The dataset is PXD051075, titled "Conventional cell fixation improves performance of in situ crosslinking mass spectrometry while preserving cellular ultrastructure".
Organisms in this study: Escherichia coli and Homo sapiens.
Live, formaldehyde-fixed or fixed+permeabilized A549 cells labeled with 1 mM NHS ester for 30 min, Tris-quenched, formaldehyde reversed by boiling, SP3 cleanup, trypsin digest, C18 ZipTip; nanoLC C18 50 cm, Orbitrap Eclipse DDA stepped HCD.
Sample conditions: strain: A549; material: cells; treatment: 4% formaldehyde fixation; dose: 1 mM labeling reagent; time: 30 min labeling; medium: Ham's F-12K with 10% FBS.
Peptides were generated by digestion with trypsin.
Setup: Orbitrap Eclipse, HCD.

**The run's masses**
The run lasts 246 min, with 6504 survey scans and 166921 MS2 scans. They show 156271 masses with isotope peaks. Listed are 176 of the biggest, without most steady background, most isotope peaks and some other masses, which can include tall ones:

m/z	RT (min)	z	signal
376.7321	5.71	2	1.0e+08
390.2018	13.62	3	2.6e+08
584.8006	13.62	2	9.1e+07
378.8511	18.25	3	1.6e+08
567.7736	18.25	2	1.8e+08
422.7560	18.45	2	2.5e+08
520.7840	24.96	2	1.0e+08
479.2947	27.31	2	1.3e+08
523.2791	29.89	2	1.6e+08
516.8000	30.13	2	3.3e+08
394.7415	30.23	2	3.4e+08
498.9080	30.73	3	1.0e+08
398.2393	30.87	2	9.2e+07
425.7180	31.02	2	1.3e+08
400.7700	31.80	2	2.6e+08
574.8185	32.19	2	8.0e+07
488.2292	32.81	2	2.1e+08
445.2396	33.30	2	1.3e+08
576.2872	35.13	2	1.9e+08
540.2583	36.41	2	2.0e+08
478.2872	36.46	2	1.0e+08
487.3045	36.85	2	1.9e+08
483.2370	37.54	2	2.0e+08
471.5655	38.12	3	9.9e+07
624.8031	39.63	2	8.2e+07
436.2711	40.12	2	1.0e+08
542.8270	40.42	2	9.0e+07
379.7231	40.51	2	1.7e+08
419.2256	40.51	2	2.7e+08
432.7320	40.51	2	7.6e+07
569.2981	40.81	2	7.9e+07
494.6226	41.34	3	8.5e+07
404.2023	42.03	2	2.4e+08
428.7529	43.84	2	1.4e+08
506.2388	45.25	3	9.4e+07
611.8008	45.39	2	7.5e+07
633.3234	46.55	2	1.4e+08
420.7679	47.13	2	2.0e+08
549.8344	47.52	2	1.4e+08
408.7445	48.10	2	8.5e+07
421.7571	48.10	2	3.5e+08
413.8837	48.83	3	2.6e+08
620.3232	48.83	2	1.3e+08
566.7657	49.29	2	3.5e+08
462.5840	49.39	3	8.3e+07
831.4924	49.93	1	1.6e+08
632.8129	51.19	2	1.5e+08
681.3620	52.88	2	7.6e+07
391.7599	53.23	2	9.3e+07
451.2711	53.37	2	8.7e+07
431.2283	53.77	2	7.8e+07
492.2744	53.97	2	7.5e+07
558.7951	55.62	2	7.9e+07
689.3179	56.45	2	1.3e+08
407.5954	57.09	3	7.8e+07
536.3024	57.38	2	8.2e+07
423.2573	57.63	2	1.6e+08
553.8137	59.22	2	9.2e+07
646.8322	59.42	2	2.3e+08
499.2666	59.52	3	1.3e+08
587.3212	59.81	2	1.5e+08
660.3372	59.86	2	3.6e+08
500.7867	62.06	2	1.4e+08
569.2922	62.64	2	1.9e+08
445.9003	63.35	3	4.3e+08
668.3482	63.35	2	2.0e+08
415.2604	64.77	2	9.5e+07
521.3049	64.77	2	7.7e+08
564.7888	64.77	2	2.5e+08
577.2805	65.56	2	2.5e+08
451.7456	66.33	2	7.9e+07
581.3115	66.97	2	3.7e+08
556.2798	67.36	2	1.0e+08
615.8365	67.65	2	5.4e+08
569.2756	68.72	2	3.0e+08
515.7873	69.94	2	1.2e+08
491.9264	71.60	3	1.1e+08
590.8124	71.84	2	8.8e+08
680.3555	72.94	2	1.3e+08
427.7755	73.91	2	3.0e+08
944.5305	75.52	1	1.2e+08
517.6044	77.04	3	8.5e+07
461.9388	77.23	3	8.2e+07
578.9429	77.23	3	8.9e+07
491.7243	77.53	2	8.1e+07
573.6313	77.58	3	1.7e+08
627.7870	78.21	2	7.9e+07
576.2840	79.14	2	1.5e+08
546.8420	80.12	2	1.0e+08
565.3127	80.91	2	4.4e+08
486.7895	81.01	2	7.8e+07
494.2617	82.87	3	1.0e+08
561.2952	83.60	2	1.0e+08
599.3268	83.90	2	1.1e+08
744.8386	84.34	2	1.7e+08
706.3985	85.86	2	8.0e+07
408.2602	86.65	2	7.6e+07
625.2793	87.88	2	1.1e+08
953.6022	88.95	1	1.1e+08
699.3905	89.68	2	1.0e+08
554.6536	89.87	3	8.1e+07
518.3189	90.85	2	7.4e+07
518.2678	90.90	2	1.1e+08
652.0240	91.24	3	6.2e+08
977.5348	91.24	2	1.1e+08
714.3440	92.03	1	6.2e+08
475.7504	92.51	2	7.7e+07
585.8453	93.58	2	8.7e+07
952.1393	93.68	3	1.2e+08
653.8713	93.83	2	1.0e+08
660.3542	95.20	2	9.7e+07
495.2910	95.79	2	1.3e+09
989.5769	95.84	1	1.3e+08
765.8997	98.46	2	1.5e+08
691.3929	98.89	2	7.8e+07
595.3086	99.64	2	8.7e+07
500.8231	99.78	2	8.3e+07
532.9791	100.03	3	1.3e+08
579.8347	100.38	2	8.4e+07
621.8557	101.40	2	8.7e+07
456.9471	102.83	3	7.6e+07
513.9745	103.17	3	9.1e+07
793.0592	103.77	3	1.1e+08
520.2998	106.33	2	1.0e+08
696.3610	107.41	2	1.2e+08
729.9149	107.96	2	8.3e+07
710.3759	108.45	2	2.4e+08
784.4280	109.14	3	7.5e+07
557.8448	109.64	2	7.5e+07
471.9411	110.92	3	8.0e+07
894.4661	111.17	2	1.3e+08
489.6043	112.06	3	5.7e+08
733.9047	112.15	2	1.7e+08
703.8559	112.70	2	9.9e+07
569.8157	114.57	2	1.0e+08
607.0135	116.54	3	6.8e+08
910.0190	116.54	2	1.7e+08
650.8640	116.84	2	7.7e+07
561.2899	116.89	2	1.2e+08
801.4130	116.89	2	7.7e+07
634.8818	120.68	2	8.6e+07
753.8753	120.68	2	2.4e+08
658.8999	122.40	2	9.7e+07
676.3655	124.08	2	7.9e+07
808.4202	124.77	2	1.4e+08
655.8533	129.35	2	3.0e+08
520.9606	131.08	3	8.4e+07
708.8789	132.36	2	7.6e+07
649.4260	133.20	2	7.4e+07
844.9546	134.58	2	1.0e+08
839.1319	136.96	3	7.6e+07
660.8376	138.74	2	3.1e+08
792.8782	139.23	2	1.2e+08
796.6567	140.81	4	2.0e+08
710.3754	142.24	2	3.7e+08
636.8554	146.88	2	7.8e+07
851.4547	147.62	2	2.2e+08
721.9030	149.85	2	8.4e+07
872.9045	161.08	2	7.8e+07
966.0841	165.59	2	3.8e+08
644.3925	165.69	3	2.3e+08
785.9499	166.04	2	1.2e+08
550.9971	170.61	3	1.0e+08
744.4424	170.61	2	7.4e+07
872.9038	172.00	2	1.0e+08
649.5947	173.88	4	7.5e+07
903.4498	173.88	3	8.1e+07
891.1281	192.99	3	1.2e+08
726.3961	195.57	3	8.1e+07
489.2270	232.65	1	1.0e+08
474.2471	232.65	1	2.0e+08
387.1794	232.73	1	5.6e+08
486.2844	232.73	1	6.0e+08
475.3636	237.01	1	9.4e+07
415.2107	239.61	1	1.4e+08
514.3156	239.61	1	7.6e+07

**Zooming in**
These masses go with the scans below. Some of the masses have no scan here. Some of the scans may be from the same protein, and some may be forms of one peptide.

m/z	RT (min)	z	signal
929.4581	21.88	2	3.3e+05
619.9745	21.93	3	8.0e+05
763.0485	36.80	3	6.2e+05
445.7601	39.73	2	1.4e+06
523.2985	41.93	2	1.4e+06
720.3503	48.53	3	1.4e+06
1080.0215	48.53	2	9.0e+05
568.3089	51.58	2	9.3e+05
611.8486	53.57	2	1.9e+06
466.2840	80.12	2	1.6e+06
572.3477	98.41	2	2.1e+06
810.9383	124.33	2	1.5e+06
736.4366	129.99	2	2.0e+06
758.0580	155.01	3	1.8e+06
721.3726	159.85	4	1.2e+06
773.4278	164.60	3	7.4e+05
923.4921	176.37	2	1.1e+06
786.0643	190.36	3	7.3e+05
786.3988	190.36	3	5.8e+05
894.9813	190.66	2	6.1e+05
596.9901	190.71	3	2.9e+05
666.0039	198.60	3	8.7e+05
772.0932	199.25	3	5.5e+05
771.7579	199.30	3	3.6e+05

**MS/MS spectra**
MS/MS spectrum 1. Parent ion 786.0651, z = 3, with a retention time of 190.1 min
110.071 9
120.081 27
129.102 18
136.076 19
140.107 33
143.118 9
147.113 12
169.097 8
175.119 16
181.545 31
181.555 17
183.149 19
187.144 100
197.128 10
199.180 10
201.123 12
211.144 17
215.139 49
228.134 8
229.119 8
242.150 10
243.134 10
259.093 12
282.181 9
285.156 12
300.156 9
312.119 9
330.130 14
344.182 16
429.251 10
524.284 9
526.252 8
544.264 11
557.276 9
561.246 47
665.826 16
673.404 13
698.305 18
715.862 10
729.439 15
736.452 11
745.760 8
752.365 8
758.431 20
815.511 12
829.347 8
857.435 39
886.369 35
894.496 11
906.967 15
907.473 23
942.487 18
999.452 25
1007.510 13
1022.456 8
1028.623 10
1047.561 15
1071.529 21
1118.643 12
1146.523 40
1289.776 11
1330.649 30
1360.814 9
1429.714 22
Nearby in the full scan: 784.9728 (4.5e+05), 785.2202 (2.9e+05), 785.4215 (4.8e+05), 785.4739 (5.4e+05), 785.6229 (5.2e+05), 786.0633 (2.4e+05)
Peaks accounted for:
175.119	y(1)
561.246	y(4)
698.305	y(5)
829.347	y(6)
886.369	y(7)
999.452	y(8)
1146.523	y(9)
1330.649	y(10)
665.826	y(10)++
1429.714	y(11)
857.435	y(14)++
906.967	y(15)++
942.487	y(16)++
1071.529	y(18)++
215.139	b(2)
344.182	b(3)
544.264	b(5)
197.128	b(2)-H2O
526.252	b(5)-H2O
187.144	a(2)
228.134	internal NI
243.134	internal LE
259.093	internal EE
285.156	internal GNI
300.156	internal EAV
312.119	internal EEA-H2O
330.130	internal EEA
110.071	immonium H
120.081	immonium F
907.473	y(15)++ 13C
Sequences that fit:
- TLEEAVGNIVK(+56.03)FLGMHPC(+57.02)ER, 90%

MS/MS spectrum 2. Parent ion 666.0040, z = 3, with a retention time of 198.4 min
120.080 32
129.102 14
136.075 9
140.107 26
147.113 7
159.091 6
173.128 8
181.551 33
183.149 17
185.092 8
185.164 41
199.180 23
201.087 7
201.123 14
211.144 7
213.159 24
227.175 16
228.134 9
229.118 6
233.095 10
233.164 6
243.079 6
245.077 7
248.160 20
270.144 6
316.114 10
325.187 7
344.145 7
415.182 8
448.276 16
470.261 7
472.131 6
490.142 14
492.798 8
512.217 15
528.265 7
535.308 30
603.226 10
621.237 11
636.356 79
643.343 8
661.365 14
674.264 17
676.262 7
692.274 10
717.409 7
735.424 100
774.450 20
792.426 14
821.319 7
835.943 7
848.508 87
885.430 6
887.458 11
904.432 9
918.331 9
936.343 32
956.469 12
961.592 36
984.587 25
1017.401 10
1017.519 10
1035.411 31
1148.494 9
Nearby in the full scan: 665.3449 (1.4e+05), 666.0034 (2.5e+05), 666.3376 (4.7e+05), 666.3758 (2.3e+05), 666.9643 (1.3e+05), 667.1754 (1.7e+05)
Peaks accounted for:
147.113	y(1)
248.160	y(2)
448.276	y(4)
535.308	y(5)
636.356	y(6)
735.424	y(7)
848.508	y(8)
961.592	y(9)
621.237	b(5)
692.274	b(6)
821.319	b(7)
936.343	b(8)
1035.411	b(9)
1148.494	b(10)
129.102	y(1)-H2O
717.409	y(7)-H2O
243.079	b(2)-H2O
490.142	b(4)-H2O
603.226	b(5)-H2O
674.264	b(6)-H2O
918.331	b(8)-H2O
1017.401	b(9)-H2O
233.095	a(2)
173.128	internal VT-CO
185.164	internal VI-CO
199.180	internal II-CO
201.087	internal AE
201.123	internal VT
213.159	internal VI
227.175	internal II
245.077	internal ED
316.114	internal AED
344.145	internal EDV
415.182	internal AEDV
Sequences that fit:
- EMSC(+57.02)IAEDVIIVTSSLTK, 99%

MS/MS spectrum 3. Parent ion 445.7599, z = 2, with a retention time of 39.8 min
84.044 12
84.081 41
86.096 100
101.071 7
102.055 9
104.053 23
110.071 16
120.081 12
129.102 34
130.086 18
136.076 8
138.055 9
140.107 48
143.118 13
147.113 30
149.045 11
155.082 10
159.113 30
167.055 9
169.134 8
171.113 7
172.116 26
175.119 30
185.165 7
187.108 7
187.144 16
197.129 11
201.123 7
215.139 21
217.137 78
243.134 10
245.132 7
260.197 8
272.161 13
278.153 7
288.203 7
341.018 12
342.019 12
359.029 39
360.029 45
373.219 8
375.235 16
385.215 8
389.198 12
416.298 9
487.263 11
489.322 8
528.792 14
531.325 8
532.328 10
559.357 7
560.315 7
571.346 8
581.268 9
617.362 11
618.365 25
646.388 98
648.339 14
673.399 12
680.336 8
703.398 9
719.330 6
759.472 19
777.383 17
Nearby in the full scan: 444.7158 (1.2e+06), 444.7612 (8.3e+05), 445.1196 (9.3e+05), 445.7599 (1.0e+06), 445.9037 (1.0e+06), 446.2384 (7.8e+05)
Peaks accounted for:
175.119	y(1)
375.235	y(3)
559.357	y(4)
646.388	y(5)
759.472	y(6)
245.132	b(2)
217.137	a(2)
86.096	immonium L/I
104.053	immonium M
Sequences that fit:
- MISK(+56.03)VTR, 90%

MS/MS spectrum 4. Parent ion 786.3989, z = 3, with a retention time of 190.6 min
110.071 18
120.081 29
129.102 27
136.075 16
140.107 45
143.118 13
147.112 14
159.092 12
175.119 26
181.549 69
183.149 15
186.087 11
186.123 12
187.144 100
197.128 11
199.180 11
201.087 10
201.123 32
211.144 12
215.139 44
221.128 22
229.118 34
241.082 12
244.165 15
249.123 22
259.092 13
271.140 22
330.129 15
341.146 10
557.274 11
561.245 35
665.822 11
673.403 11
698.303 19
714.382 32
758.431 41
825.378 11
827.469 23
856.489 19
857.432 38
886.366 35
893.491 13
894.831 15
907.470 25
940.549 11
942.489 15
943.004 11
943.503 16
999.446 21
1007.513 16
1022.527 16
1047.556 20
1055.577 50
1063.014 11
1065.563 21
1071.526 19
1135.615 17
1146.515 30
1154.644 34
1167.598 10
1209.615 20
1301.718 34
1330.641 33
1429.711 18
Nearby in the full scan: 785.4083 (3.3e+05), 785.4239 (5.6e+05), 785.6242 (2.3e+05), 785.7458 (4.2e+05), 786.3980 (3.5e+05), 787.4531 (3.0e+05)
Peaks accounted for:
175.119	y(1)
561.245	y(4)
698.303	y(5)
886.366	y(7)
999.446	y(8)
1146.515	y(9)
1330.641	y(10)
665.822	y(10)++
1429.711	y(11)
857.432	y(14)++
942.489	y(16)++
1071.526	y(18)++
215.139	b(2)
341.146	y(5)-NH3++
1063.014	y(18)-NH3++
197.128	b(2)-H2O
187.144	a(2)
271.140	internal VGN
330.129	internal EEA
110.071	immonium H
120.081	immonium F
Sequences that fit:
- TLEEAVGNIVK(+56.03)FLGMHPC(+57.02)ER via the M+1 peak, 90%

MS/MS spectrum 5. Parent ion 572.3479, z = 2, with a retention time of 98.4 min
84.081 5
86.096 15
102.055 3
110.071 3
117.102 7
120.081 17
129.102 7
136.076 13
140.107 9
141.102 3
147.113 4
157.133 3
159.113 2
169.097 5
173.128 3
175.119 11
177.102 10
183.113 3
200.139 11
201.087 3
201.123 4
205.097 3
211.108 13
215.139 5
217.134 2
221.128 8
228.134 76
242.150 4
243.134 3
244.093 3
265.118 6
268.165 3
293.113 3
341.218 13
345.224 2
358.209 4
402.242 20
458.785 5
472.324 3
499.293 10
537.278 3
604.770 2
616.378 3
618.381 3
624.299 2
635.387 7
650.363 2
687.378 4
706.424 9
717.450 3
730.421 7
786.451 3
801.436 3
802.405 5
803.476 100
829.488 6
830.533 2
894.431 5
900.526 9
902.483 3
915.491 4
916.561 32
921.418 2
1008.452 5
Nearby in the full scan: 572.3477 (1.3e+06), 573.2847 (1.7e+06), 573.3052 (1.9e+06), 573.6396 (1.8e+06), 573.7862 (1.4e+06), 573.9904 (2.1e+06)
Peaks accounted for:
175.119	y(1)
472.324	y(3)
635.387	y(4)
706.424	y(5)
803.476	y(6)
402.242	y(6)++
916.561	y(7)
458.785	y(7)++
228.134	b(2)
341.218	b(3)
786.451	y(6)-NH3
211.108	b(2)-NH3
200.139	a(2)
141.102	internal PA-CO
169.097	internal PA
242.150	internal QL
86.096	immonium L/I
136.076	immonium Y
Sequences that fit:
- VQLPAYLK(+56.03)R, 90%

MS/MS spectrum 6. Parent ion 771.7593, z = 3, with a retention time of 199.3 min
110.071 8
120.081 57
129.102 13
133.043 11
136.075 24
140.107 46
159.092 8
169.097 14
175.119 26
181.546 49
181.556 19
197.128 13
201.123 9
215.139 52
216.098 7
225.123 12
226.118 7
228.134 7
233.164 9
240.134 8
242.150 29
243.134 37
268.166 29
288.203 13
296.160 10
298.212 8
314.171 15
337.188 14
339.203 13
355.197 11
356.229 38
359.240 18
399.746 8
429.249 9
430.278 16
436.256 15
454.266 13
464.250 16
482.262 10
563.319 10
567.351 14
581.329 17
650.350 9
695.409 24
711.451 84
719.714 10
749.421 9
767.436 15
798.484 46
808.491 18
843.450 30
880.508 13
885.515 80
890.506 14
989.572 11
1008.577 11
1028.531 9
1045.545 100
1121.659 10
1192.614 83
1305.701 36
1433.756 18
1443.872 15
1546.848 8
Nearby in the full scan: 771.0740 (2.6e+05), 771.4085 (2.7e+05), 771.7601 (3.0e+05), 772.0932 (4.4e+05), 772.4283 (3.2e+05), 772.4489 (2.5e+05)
Peaks accounted for:
175.119	y(1)
288.203	y(2)
359.240	y(3)
430.278	y(4)
711.451	y(6)
356.229	y(6)++
798.484	y(7)
399.746	y(7)++
885.515	y(8)
1045.545	y(9)
1192.614	y(10)
1305.701	y(11)
1433.756	y(12)
1546.848	y(13)
243.134	b(2)
314.171	b(3)
482.262	b(5)
581.329	b(6)
767.436	b(8)
880.508	b(9)
1008.577	b(10)
1121.659	b(11)
225.123	b(2)-H2O
296.160	b(3)-H2O
464.250	b(5)-H2O
563.319	b(6)-H2O
650.350	b(7)-H2O
749.421	b(8)-H2O
215.139	a(2)
454.266	a(5)
169.097	internal AP
240.134	internal APA
242.150	internal LQ
268.166	internal PAV
339.203	internal APAV
355.197	internal PAVS
567.351	internal PAVSVL
120.081	immonium F
133.043	immonium C(cam)
Sequences that fit:
- ELAPAVSVLQLFC(+57.02)SSPK(+56.03)AALR, 90%

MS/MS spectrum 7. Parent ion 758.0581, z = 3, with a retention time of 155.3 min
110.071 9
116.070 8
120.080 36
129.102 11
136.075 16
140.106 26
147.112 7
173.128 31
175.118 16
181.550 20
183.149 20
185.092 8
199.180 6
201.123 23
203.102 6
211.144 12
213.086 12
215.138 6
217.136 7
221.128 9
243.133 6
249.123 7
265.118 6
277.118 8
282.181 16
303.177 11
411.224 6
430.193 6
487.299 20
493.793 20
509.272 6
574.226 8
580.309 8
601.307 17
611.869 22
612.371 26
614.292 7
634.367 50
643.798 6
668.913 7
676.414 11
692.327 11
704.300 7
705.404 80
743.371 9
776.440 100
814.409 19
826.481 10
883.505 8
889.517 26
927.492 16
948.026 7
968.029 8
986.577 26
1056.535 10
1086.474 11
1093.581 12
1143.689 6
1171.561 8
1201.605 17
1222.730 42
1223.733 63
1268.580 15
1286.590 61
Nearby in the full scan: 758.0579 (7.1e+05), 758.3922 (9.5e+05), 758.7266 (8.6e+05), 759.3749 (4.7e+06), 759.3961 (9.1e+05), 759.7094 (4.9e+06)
Peaks accounted for:
175.118	y(1)
303.177	y(2)
487.299	y(3)
634.367	y(4)
705.404	y(5)
776.440	y(6)
889.517	y(7)
986.577	y(8)
493.793	y(8)++
201.123	b(2)
580.309	b(5)
743.371	b(6)
814.409	b(7)
927.492	b(8)
1056.535	b(9)
1171.561	b(10)
1286.590	b(11)
643.798	b(11)++
692.327	b(12)++
1268.580	b(11)-H2O
173.128	a(2)
183.149	internal PL-CO
185.092	internal DP-CO
211.144	internal PL
213.086	internal DP
215.138	internal LE-CO
243.133	internal LE
282.181	internal PLA
110.071	immonium H
120.080	immonium F
136.075	immonium Y
Sequences that fit:
- TVLEHYALEDDPLAAFK(+56.03)QR, 90%

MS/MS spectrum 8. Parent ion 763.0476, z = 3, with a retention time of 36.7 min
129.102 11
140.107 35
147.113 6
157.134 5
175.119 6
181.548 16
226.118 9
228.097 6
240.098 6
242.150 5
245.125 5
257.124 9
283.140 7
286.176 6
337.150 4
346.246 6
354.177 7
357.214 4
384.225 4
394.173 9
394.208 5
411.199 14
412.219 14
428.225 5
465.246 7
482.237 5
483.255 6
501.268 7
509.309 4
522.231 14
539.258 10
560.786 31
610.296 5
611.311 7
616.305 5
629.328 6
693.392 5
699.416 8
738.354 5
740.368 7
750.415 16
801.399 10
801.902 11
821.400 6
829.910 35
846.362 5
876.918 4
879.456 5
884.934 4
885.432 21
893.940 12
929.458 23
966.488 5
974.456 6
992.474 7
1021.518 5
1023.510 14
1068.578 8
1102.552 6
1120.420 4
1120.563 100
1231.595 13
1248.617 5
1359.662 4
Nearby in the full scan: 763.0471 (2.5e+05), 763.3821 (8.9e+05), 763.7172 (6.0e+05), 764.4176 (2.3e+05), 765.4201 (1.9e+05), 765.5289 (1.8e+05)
Peaks accounted for:
147.113	y(1)
346.246	y(3)
509.309	y(4)
693.392	y(6)
750.415	y(7)
879.456	y(8)
966.488	y(9)
1023.510	y(10)
1120.563	y(11)
560.786	y(11)++
1248.617	y(12)
801.399	y(15)++
829.910	y(16)++
893.940	y(17)++
929.458	y(18)++
1021.518	y(19)++
501.268	b(5)
629.328	b(6)
129.102	y(1)-H2O
1102.552	y(11)-H2O
1231.595	y(12)-NH3
616.305	y(12)-NH3++
1359.662	y(13)-NH3
821.400	y(16)-NH3++
884.934	y(17)-H2O++
885.432	y(17)-NH3++
228.097	b(3)-H2O
412.219	b(4)-H2O
483.255	b(5)-H2O
611.311	b(6)-H2O
226.118	internal PQ
257.124	internal QQ
283.140	internal QGP
286.176	internal TK(+56.03)
354.177	internal PQQ
357.214	internal TK(+56.03)A
384.225	internal K(+56.03)AQ
411.199	internal QGPQ
482.237	internal PQQQ
801.902	y(15)++ 13C
Sequences that fit:
- GSTK(+56.03)AQGPQQQPGSEGPSYAKK, 90%

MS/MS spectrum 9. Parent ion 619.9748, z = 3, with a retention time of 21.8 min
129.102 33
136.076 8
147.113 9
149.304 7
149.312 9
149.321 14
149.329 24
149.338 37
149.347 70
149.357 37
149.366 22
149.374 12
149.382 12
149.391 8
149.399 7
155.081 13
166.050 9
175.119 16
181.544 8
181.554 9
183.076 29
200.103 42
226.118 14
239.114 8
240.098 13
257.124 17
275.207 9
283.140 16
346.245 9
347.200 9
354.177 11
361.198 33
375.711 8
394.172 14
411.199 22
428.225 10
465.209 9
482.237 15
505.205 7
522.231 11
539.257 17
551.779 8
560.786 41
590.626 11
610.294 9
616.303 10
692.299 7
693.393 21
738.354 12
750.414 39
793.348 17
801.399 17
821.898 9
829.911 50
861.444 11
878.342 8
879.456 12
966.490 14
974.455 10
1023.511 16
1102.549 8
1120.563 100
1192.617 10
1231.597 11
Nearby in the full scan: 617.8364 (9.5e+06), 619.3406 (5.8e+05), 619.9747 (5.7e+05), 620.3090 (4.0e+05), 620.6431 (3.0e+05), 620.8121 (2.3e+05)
Against scan 8, the neutral mass is about 429.22 Da lighter. The peaks in common include that scan's y(7), y(8), y(9), y(10), y(11), y(11)++, y(15)++ and y(16)++. Shifted by that mass: scan 8's b(6) to 200.103 (b(2) here).
Peaks accounted for:
147.113	y(1)
275.207	y(2)
346.245	y(3)
693.393	y(6)
347.200	y(6)++
750.414	y(7)
375.711	y(7)++
879.456	y(8)
966.490	y(9)
1023.511	y(10)
1120.563	y(11)
560.786	y(11)++
801.399	y(15)++
829.911	y(16)++
200.103	b(2)
257.124	b(3)
354.177	b(4)
482.237	b(5)
610.294	b(6)
738.354	b(7)
129.102	y(1)-H2O
861.444	y(8)-H2O
1102.549	y(11)-H2O
551.779	y(11)-H2O++
1231.597	y(12)-NH3
616.303	y(12)-NH3++
183.076	b(2)-NH3
239.114	b(3)-H2O
240.098	b(3)-NH3
465.209	b(5)-NH3
155.081	internal GP
226.118	internal PQ
283.140	internal QGP
411.199	internal QGPQ
136.076	immonium Y
Sequences that fit:
- AQGPQQQPGSEGPSYAKK, 99%

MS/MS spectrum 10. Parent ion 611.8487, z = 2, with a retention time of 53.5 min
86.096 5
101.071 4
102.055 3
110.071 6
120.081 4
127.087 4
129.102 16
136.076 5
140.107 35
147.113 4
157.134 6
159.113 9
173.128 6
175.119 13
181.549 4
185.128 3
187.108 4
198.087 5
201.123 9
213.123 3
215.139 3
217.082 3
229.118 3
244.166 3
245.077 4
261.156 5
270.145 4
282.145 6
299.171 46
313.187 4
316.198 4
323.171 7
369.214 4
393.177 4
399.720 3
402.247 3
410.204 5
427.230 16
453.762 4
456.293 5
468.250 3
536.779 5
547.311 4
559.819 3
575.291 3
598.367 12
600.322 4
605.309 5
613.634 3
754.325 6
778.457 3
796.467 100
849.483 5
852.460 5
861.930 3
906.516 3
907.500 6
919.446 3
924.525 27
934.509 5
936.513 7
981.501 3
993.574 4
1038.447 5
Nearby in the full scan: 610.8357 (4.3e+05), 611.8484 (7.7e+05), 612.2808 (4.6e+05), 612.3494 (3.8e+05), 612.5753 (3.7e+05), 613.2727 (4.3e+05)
Peaks accounted for:
175.119	y(1)
402.247	y(3)
598.367	y(5)
796.467	y(7)
924.525	y(8)
299.171	b(2)
427.230	b(3)
468.250	b(8)++
778.457	y(7)-H2O
906.516	y(8)-H2O
907.500	y(8)-NH3
453.762	y(8)-H2O++
282.145	b(2)-NH3
410.204	b(3)-NH3
313.187	internal K(+56.03)Q
86.096	immonium L/I
101.071	immonium Q
Sequences that fit:
- NK(+56.03)QPTPVNIR, 90%

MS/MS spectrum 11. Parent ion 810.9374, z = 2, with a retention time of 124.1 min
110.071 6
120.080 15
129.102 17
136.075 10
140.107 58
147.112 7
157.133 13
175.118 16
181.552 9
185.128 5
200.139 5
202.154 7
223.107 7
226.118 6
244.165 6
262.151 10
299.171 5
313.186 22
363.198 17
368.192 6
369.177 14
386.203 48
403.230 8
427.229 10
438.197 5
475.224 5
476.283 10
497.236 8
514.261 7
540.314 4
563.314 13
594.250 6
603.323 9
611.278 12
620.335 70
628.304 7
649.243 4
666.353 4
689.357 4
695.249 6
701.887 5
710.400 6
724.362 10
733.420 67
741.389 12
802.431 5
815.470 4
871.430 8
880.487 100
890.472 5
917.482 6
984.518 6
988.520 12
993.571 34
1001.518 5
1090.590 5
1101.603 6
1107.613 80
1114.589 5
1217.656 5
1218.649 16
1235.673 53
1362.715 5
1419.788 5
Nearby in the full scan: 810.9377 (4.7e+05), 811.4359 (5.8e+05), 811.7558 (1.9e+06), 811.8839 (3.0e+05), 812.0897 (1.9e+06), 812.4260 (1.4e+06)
Peaks accounted for:
175.118	y(1)
262.151	y(2)
363.198	y(3)
476.283	y(4)
563.314	y(5)
620.335	y(6)
733.420	y(7)
880.487	y(8)
993.571	y(9)
1107.613	y(10)
1235.673	y(11)
1419.788	y(12)
710.400	y(12)++
386.203	b(3)
514.261	b(4)
628.304	b(5)
741.389	b(6)
1090.590	y(10)-NH3
1217.656	y(11)-H2O
1218.649	y(11)-NH3
701.887	y(12)-NH3++
368.192	b(3)-H2O
369.177	b(3)-NH3
497.236	b(4)-NH3
611.278	b(5)-NH3
724.362	b(6)-NH3
871.430	b(7)-NH3
984.518	b(8)-NH3
802.431	prec-NH3++
299.171	internal NK(+56.03)
313.186	internal K(+56.03)Q
427.229	internal NK(+56.03)Q
540.314	internal K(+56.03)QNL
120.080	immonium F
Sequences that fit:
- SNK(+56.03)QNLFLGSLTSR, 90%

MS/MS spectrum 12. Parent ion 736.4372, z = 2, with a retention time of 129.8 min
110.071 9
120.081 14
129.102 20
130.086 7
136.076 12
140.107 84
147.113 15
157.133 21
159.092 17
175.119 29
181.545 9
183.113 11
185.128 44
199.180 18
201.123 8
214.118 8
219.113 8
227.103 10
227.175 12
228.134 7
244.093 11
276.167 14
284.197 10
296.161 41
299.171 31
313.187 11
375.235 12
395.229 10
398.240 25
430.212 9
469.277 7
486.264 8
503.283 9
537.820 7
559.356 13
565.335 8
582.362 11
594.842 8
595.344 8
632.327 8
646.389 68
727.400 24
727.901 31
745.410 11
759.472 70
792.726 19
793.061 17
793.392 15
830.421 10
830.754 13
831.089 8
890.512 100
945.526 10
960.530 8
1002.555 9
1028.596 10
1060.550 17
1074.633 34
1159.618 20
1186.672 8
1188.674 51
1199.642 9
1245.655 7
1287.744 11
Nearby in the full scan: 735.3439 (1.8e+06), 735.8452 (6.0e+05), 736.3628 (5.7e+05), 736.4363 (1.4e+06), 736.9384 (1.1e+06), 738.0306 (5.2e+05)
Against scan 3, the neutral mass is about 581.35 Da heavier. Shared peaks include scan 3's y(1), y(3), y(4), y(5) and y(6).
Peaks accounted for:
175.119	y(1)
276.167	y(2)
375.235	y(3)
559.356	y(4)
646.389	y(5)
759.472	y(6)
890.512	y(7)
1074.633	y(8)
537.820	y(8)++
1188.674	y(9)
594.842	y(9)++
1287.744	y(10)
185.128	b(2)
284.197	b(3)
398.240	b(4)
582.362	b(5)
565.335	b(5)-NH3
157.133	a(2)
183.113	internal IS-H2O
201.123	internal IS
214.118	internal VN
299.171	internal NK(+56.03)
430.212	internal NK(+56.03)M
469.277	internal AVNK(+56.03)
595.344	y(9)++ 13C
Sequences that fit:
- LAVNK(+56.03)MISK(+56.03)VTR, 90%

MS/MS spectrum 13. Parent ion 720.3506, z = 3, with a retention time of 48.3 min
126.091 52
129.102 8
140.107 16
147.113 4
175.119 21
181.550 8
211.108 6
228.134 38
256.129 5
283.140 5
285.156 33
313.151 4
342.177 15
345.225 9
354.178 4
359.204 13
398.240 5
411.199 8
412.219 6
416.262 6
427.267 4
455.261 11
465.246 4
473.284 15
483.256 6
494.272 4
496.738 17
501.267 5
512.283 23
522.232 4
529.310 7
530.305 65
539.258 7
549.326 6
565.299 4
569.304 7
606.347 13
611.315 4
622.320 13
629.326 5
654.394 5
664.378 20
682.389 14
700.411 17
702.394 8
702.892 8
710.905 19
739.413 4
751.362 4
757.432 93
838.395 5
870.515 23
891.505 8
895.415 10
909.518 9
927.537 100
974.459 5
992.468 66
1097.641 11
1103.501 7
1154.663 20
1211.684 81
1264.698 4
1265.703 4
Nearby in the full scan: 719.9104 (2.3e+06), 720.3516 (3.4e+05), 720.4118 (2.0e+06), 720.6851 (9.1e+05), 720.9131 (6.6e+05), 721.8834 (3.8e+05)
Peaks accounted for:
147.113	y(1)
565.299	y(5)
622.320	y(6)
751.362	y(7)
838.395	y(8)
895.415	y(9)
992.468	y(10)
496.738	y(10)++
501.267	b(5)
629.326	b(6)
129.102	y(1)-H2O
974.459	y(10)-H2O
1103.501	y(11)-NH3
412.219	b(4)-H2O
483.256	b(5)-H2O
611.315	b(6)-H2O
Sequences that fit:
- GSTK(+56.03)AQGPQQQPGSEGPSYAK, 40%
- none of these, 60%

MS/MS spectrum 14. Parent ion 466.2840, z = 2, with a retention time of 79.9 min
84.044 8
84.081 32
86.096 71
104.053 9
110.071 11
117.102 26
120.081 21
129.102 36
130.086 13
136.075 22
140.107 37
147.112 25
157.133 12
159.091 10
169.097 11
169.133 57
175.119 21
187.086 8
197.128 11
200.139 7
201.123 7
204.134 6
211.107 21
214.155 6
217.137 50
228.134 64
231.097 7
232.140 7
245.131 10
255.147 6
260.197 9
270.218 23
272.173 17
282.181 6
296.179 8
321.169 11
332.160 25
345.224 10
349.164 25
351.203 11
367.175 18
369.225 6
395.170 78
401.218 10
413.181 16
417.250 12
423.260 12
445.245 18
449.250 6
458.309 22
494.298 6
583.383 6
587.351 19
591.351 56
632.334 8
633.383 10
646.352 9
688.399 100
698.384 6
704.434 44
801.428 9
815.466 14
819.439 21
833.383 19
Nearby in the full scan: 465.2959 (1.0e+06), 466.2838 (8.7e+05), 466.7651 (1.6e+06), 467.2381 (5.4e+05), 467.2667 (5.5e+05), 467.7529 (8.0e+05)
Relative to scan 5, this peptide measures about 212.13 Da lighter. Recurring here: scan 5's b(2). Moved by the same mass, divided by the ion's charge: that scan's y(3) to 260.197 (y(2) here), y(4) to 423.260 (y(3) here), y(5) to 494.298 (y(4) here), y(6) to 591.351 (y(5) here), y(6)++ to 296.179 (y(5)++ here).
Peaks accounted for:
147.112	y(1)
260.197	y(2)
423.260	y(3)
494.298	y(4)
591.351	y(5)
296.179	y(5)++
704.434	y(6)
228.134	b(2)
129.102	y(1)-H2O
130.086	y(1)-NH3
815.466	y(7)-NH3
211.107	b(2)-NH3
200.139	a(2)
282.181	internal LPA
332.160	internal PAY
445.245	internal LPAY
84.044	immonium Q-NH3
84.081	immonium K-NH3
86.096	immonium L/I
136.075	immonium Y
Sequences that fit:
- VQLPAYLK, 99%
Probably co-isolated: LMTEILGR/2 at m/z 466.77, with y(1) 175.119, y(2) 232.140, b(2) 245.131, y(3) 345.224, y(4) 458.309, y(5) 587.351, y(6) 688.399, y(7) 819.439

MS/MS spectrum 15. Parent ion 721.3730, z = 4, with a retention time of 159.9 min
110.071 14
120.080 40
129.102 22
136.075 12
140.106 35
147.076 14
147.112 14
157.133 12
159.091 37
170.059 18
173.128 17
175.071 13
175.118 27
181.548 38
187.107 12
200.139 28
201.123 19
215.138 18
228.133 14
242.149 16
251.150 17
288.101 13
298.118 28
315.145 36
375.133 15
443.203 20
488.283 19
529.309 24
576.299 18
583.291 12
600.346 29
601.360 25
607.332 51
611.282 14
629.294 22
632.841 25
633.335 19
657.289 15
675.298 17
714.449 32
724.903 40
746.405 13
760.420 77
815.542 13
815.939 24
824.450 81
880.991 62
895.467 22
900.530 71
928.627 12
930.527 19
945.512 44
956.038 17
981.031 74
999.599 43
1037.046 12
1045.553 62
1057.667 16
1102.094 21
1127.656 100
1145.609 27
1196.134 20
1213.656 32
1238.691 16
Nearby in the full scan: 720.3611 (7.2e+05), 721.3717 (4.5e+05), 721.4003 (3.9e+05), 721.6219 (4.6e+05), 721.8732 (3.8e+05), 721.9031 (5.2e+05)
Peaks accounted for:
175.118	y(1)
576.299	y(9)++
632.841	y(10)++
724.903	y(11)++
760.420	y(12)++
824.450	y(13)++
880.991	y(14)++
945.512	y(15)++
981.031	y(16)++
1045.553	y(17)++
1102.094	y(18)++
1145.609	y(19)++
1196.134	y(20)++
175.071	b(2)
815.939	y(13)-NH3++
1037.046	y(17)-NH3++
288.101	b(3)-H2O
375.133	b(4)-H2O
147.076	a(2)
110.071	immonium H
Sequences that fit:
- SSMSVTSLEAELQAK(+56.03)IQESHPELRR, 90%

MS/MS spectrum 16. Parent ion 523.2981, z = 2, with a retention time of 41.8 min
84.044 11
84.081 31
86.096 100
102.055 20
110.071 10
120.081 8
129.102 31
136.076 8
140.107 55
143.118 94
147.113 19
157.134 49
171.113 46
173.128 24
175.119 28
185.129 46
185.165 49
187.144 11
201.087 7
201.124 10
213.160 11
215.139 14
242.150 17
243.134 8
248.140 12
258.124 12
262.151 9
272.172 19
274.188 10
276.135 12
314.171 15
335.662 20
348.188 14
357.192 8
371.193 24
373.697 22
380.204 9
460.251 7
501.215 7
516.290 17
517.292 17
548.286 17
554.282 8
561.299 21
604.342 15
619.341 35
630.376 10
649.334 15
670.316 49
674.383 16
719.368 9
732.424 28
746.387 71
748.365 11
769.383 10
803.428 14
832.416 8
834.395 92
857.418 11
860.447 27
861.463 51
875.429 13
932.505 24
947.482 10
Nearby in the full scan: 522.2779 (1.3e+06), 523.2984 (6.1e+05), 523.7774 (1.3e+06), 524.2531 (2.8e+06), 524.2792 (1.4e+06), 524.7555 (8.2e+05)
Peaks accounted for:
147.113	y(1)
348.188	y(3)
619.341	y(5)
732.424	y(6)
861.463	y(7)
932.505	y(8)
185.129	b(2)
314.171	b(3)
129.102	y(1)-H2O
157.134	a(2)
84.044	immonium E-H2O
84.081	immonium K-NH3
86.096	immonium L/I
102.055	immonium E
Sequences that fit:
- LAELSK(+56.03)SNK, 90%

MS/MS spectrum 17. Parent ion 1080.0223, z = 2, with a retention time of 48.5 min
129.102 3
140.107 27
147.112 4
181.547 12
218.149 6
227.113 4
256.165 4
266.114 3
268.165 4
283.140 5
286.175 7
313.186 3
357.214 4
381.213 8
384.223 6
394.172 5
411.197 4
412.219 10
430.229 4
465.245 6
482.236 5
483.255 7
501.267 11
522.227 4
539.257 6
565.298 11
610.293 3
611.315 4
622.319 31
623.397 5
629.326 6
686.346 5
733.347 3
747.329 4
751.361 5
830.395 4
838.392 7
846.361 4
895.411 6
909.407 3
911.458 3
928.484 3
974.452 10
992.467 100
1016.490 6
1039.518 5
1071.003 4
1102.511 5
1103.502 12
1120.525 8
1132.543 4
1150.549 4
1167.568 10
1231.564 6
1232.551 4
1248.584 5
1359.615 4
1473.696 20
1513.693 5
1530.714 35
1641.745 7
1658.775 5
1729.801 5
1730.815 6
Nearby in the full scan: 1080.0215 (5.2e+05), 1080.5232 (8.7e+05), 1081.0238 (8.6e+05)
Against scan 8, this peptide measures about 128.09 Da lighter. Shared peaks include scan 8's b(5), b(6) and y(1). Moved by the same mass: scan 8's y(3) to 218.149 (y(2) here), y(4) to 381.213 (y(3) here), y(6) to 565.298 (y(5) here), y(7) to 622.319 (y(6) here), y(8) to 751.361 (y(7) here).
Peaks accounted for:
147.112	y(1)
218.149	y(2)
381.213	y(3)
565.298	y(5)
622.319	y(6)
751.361	y(7)
838.392	y(8)
895.411	y(9)
992.467	y(10)
1120.525	y(11)
1248.584	y(12)
1473.696	y(14)
1530.714	y(15)
1658.775	y(16)
1729.801	y(17)
430.229	b(4)
501.267	b(5)
629.326	b(6)
686.346	b(7)
911.458	b(9)
1039.518	b(10)
1167.568	b(11)
129.102	y(1)-H2O
733.347	y(7)-H2O
974.452	y(10)-H2O
1102.511	y(11)-H2O
1103.502	y(11)-NH3
1231.564	y(12)-NH3
1359.615	y(13)-NH3
1513.693	y(15)-NH3
1641.745	y(16)-NH3
412.219	b(4)-H2O
483.255	b(5)-H2O
611.315	b(6)-H2O
1150.549	b(11)-NH3
256.165	internal K(+56.03)A
268.165	internal TK(+56.03)-H2O
283.140	internal QGP
286.175	internal TK(+56.03)
357.214	internal TK(+56.03)A
384.223	internal K(+56.03)AQ
411.197	internal QGPQ
482.236	internal PQQQ
1730.815	y(17) 13C
Sequences that fit:
- GSTK(+56.03)AQGPQQQPGSEGPSYAK, 90%

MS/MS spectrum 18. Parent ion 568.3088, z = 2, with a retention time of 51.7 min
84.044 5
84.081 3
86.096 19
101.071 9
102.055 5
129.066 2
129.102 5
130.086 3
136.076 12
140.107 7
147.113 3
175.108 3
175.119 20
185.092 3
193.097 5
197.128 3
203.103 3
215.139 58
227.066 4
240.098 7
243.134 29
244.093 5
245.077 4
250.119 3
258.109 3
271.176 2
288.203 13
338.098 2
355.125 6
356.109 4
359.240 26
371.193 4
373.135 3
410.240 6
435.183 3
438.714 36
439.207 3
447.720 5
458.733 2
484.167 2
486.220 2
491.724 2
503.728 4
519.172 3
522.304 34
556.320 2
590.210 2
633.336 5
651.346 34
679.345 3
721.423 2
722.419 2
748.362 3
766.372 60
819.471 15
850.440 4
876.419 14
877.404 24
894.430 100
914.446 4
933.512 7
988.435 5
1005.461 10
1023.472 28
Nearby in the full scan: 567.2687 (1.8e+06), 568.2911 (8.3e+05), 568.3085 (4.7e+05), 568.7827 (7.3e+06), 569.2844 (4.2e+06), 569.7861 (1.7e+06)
Peaks accounted for:
175.119	y(1)
288.203	y(2)
722.419	y(5)
819.471	y(6)
410.240	y(6)++
933.512	y(7)
203.103	b(2)
271.176	y(2)-NH3
185.092	b(2)-H2O
175.108	a(2)
86.096	immonium L/I
136.076	immonium Y
Sequences that fit:
- TTNPSK(+56.03)YIR, 40%
- none of these, 60%

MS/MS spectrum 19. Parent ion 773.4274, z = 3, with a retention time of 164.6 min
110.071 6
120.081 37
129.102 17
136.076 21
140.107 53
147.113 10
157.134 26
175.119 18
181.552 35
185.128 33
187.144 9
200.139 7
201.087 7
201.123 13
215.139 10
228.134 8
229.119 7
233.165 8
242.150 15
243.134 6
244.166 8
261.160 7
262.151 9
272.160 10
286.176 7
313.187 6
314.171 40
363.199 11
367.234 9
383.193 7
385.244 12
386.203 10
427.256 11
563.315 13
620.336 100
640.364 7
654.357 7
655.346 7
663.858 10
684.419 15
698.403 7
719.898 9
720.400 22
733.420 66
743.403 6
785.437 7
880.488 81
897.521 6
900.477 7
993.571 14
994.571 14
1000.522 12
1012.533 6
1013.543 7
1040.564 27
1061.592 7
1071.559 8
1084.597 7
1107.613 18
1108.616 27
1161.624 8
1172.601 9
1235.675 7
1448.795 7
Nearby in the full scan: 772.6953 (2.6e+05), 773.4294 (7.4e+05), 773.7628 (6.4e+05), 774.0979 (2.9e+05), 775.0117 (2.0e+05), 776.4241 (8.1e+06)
Relative to scan 11, this peptide measures about 697.40 Da heavier. The peaks in common include scan 11's y(3), y(5), y(6), y(7), y(8), y(9), y(10) and y(11).
Peaks accounted for:
175.119	y(1)
262.151	y(2)
363.199	y(3)
563.315	y(5)
620.336	y(6)
733.420	y(7)
880.488	y(8)
993.571	y(9)
1107.613	y(10)
1235.675	y(11)
185.128	b(2)
314.171	b(3)
427.256	b(4)
698.403	b(6)
785.437	b(7)
719.898	b(12)++
654.357	b(11)-H2O++
157.134	a(2)
286.176	a(3)
187.144	internal LT-CO
200.139	internal NL-CO
201.087	internal AE
201.123	internal LS
215.139	internal LT
228.134	internal NL
233.165	internal LF-CO
243.134	internal EL
244.166	internal SK(+56.03)-CO
261.160	internal LF
272.160	internal SK(+56.03)
313.187	internal K(+56.03)Q
367.234	internal LSK(+56.03)-H2O
385.244	internal LSK(+56.03)
386.203	internal K(+56.03)SN
120.081	immonium F
994.571	y(9) 13C
Sequences that fit:
- LAELSK(+56.03)SNK(+56.03)QNLFLGSLTSR, 90%

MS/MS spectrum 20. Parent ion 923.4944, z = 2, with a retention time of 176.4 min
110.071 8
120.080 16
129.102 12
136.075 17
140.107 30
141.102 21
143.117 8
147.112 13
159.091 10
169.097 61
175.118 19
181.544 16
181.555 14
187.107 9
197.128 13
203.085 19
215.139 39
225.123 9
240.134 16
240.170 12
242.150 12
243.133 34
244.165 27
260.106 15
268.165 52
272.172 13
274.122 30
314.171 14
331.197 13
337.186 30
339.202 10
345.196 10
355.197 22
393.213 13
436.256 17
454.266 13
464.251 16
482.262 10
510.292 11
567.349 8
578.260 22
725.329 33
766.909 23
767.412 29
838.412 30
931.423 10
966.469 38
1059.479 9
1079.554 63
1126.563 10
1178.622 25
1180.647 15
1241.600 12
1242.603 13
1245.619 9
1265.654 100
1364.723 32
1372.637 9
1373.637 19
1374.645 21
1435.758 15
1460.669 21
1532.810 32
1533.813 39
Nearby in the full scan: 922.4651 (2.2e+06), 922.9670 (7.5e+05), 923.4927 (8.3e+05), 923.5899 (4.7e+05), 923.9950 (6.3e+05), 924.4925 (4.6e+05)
Against scan 6, the neutral mass is about 467.28 Da lighter. Shared peaks include scan 6's b(2), b(3) and b(5). Shifted by that mass: scan 6's y(6) to 244.165 (y(2) here), y(7) to 331.197 (y(3) here), y(9) to 578.260 (y(5) here), y(10) to 725.329 (y(6) here), y(11) to 838.412 (y(7) here).
Peaks accounted for:
147.112	y(1)
244.165	y(2)
331.197	y(3)
578.260	y(5)
725.329	y(6)
838.412	y(7)
966.469	y(8)
1079.554	y(9)
1178.622	y(10)
1265.654	y(11)
1364.723	y(12)
1435.758	y(13)
1532.810	y(14)
766.909	y(14)++
243.133	b(2)
314.171	b(3)
482.262	b(5)
129.102	y(1)-H2O
225.123	b(2)-H2O
393.213	b(4)-H2O
464.251	b(5)-H2O
215.139	a(2)
454.266	a(5)
141.102	internal AP-CO
169.097	internal AP
187.107	internal VS
240.134	internal APA
242.150	internal LQ
268.165	internal PAV
339.202	internal APAV
355.197	internal PAVS
567.349	internal PAVSVL
120.080	immonium F
767.412	y(14)++ 13C
1533.813	y(14) 13C
Sequences that fit:
- ELAPAVSVLQLFC(+57.02)SSPK, 99%

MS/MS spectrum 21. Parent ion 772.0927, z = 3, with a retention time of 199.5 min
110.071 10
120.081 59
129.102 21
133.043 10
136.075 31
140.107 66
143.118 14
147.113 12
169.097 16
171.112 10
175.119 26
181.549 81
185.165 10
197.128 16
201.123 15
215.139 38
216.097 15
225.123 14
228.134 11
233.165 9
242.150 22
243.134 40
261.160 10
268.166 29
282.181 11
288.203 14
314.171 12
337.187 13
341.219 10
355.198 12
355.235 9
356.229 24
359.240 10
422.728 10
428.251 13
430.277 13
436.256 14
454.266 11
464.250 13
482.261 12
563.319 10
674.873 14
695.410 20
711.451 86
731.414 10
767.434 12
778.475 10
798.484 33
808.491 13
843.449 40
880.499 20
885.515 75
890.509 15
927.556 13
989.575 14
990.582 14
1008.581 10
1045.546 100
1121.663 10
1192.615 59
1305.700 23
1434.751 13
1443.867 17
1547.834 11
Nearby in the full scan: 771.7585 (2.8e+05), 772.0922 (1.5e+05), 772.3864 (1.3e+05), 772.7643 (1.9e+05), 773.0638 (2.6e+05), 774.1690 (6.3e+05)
Peaks accounted for:
175.119	y(1)
288.203	y(2)
359.240	y(3)
430.277	y(4)
711.451	y(6)
356.229	y(6)++
798.484	y(7)
885.515	y(8)
1045.546	y(9)
1192.615	y(10)
1305.700	y(11)
243.134	b(2)
314.171	b(3)
482.261	b(5)
767.434	b(8)
1008.581	b(10)
1121.663	b(11)
225.123	b(2)-H2O
464.250	b(5)-H2O
563.319	b(6)-H2O
215.139	a(2)
454.266	a(5)
143.118	internal AV-CO
169.097	internal AP
171.112	internal AV
233.165	internal LF-CO
242.150	internal LQ
261.160	internal LF
268.166	internal PAV
282.181	internal PK(+56.03)
341.219	internal VLQ
355.198	internal PAVS
355.235	internal LQL
428.251	internal SVLQ
120.081	immonium F
133.043	immonium C(cam)
Sequences that fit:
- ELAPAVSVLQLFC(+57.02)SSPK(+56.03)AALR via the M+1 peak, 90%

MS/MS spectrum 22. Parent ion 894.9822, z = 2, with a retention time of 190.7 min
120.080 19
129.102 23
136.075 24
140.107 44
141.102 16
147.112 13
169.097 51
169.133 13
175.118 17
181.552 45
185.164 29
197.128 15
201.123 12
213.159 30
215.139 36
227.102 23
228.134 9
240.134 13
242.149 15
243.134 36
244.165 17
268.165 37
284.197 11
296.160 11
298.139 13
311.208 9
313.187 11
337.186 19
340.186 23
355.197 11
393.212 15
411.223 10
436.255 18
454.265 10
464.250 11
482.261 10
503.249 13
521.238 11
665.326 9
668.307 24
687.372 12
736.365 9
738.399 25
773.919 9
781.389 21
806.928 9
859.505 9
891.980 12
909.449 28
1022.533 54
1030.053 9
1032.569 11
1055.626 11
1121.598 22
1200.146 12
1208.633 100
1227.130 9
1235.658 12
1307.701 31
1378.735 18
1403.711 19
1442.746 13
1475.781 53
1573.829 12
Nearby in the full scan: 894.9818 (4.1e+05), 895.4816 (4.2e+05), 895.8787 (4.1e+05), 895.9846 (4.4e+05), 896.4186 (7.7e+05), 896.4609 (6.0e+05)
Against scan 20, this peptide measures about 57.02 Da lighter. Recurring here: that scan's b(2), b(5), y(1) and y(2). Shifted by that mass: that scan's y(5) to 521.238, y(6) to 668.307, y(7) to 781.389, y(8) to 909.449, y(9) to 1022.533.
Peaks accounted for:
147.112	y(1)
244.165	y(2)
521.238	y(5)
668.307	y(6)
781.389	y(7)
909.449	y(8)
1022.533	y(9)
1121.598	y(10)
1208.633	y(11)
1307.701	y(12)
1378.735	y(13)
1475.781	y(14)
738.399	y(14)++
773.919	y(15)++
243.134	b(2)
411.223	b(4)
482.261	b(5)
129.102	y(1)-H2O
313.187	y(3)-H2O
296.160	b(3)-H2O
393.212	b(4)-H2O
464.250	b(5)-H2O
215.139	a(2)
454.265	a(5)
141.102	internal AP-CO
169.097	internal AP
185.164	internal VL-CO
213.159	internal VL
240.134	internal APA
242.149	internal LQ
268.165	internal PAV
355.197	internal PAVS
120.080	immonium F
Sequences that fit:
- ELAPAVSVLQLFCSSPK, 99%

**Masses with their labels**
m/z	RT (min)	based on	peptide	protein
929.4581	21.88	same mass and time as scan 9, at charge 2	AQGPQQQPGSEGPSYAKK	TIMM50
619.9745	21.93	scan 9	AQGPQQQPGSEGPSYAKK	TIMM50
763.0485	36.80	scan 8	GSTK(+56.03)AQGPQQQPGSEGPSYAKK	TIMM50
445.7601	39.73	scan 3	MISK(+56.03)VTR	COPG1
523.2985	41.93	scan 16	LAELSK(+56.03)SNK	TIMM50
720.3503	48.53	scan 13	GSTK(+56.03)AQGPQQQPGSEGPSYAK (only a guess)	TIMM50, if the peptide is right
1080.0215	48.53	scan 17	GSTK(+56.03)AQGPQQQPGSEGPSYAK	TIMM50
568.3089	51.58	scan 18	TTNPSK(+56.03)YIR (only a guess)	COPG1, if the peptide is right
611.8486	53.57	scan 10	NK(+56.03)QPTPVNIR	CHTOP
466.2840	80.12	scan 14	VQLPAYLK	CISD2
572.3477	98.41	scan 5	VQLPAYLK(+56.03)R	CISD2
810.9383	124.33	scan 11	SNK(+56.03)QNLFLGSLTSR	TIMM50
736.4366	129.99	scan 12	LAVNK(+56.03)MISK(+56.03)VTR	COPG1
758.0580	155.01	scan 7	TVLEHYALEDDPLAAFK(+56.03)QR	TIMM50
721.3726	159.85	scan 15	SSMSVTSLEAELQAK(+56.03)IQESHPELRR	SFXN1
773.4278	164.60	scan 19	LAELSK(+56.03)SNK(+56.03)QNLFLGSLTSR	TIMM50
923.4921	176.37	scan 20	ELAPAVSVLQLFC(+57.02)SSPK	COPG1 (or a close relative)
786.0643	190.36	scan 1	TLEEAVGNIVK(+56.03)FLGMHPC(+57.02)ER	COPG1
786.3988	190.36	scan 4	TLEEAVGNIVK(+56.03)FLGMHPC(+57.02)ER via the M+1 peak	COPG1
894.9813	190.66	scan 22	ELAPAVSVLQLFCSSPK	COPG1 (or a close relative)
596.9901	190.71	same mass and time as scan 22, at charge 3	ELAPAVSVLQLFCSSPK	COPG1 (or a close relative)
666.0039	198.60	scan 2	EMSC(+57.02)IAEDVIIVTSSLTK	COPG1
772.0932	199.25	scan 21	ELAPAVSVLQLFC(+57.02)SSPK(+56.03)AALR via the M+1 peak	COPG1
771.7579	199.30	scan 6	ELAPAVSVLQLFC(+57.02)SSPK(+56.03)AALR	COPG1

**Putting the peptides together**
- Scans 1, 2, 3, 4, 6, 12, 20, 21 and 22: 6 peptides of Coatomer subunit gamma-1 (COPG1, Q9Y678). These scans cover residues 94-111, 209-220, 284-304 and 796-815 of its 874 residues. 1 of the peptides could also come from a close relative. Scan 18 may belong here too.
- Scans 5 and 14: 2 peptides of CDGSH iron-sulfur domain-containing protein 2 (CISD2, Q8N5K1). These scans cover residues 12-20 of its 135 residues.
- Scans 7, 8, 9, 11, 16, 17 and 19: 7 peptides of Mitochondrial import inner membrane translocase subunit TIM50 (TIMM50, Q3ZCQ8). These scans cover residues 44-65, 296-314 and 326-345 of its 353 residues. Scan 13 may belong here too.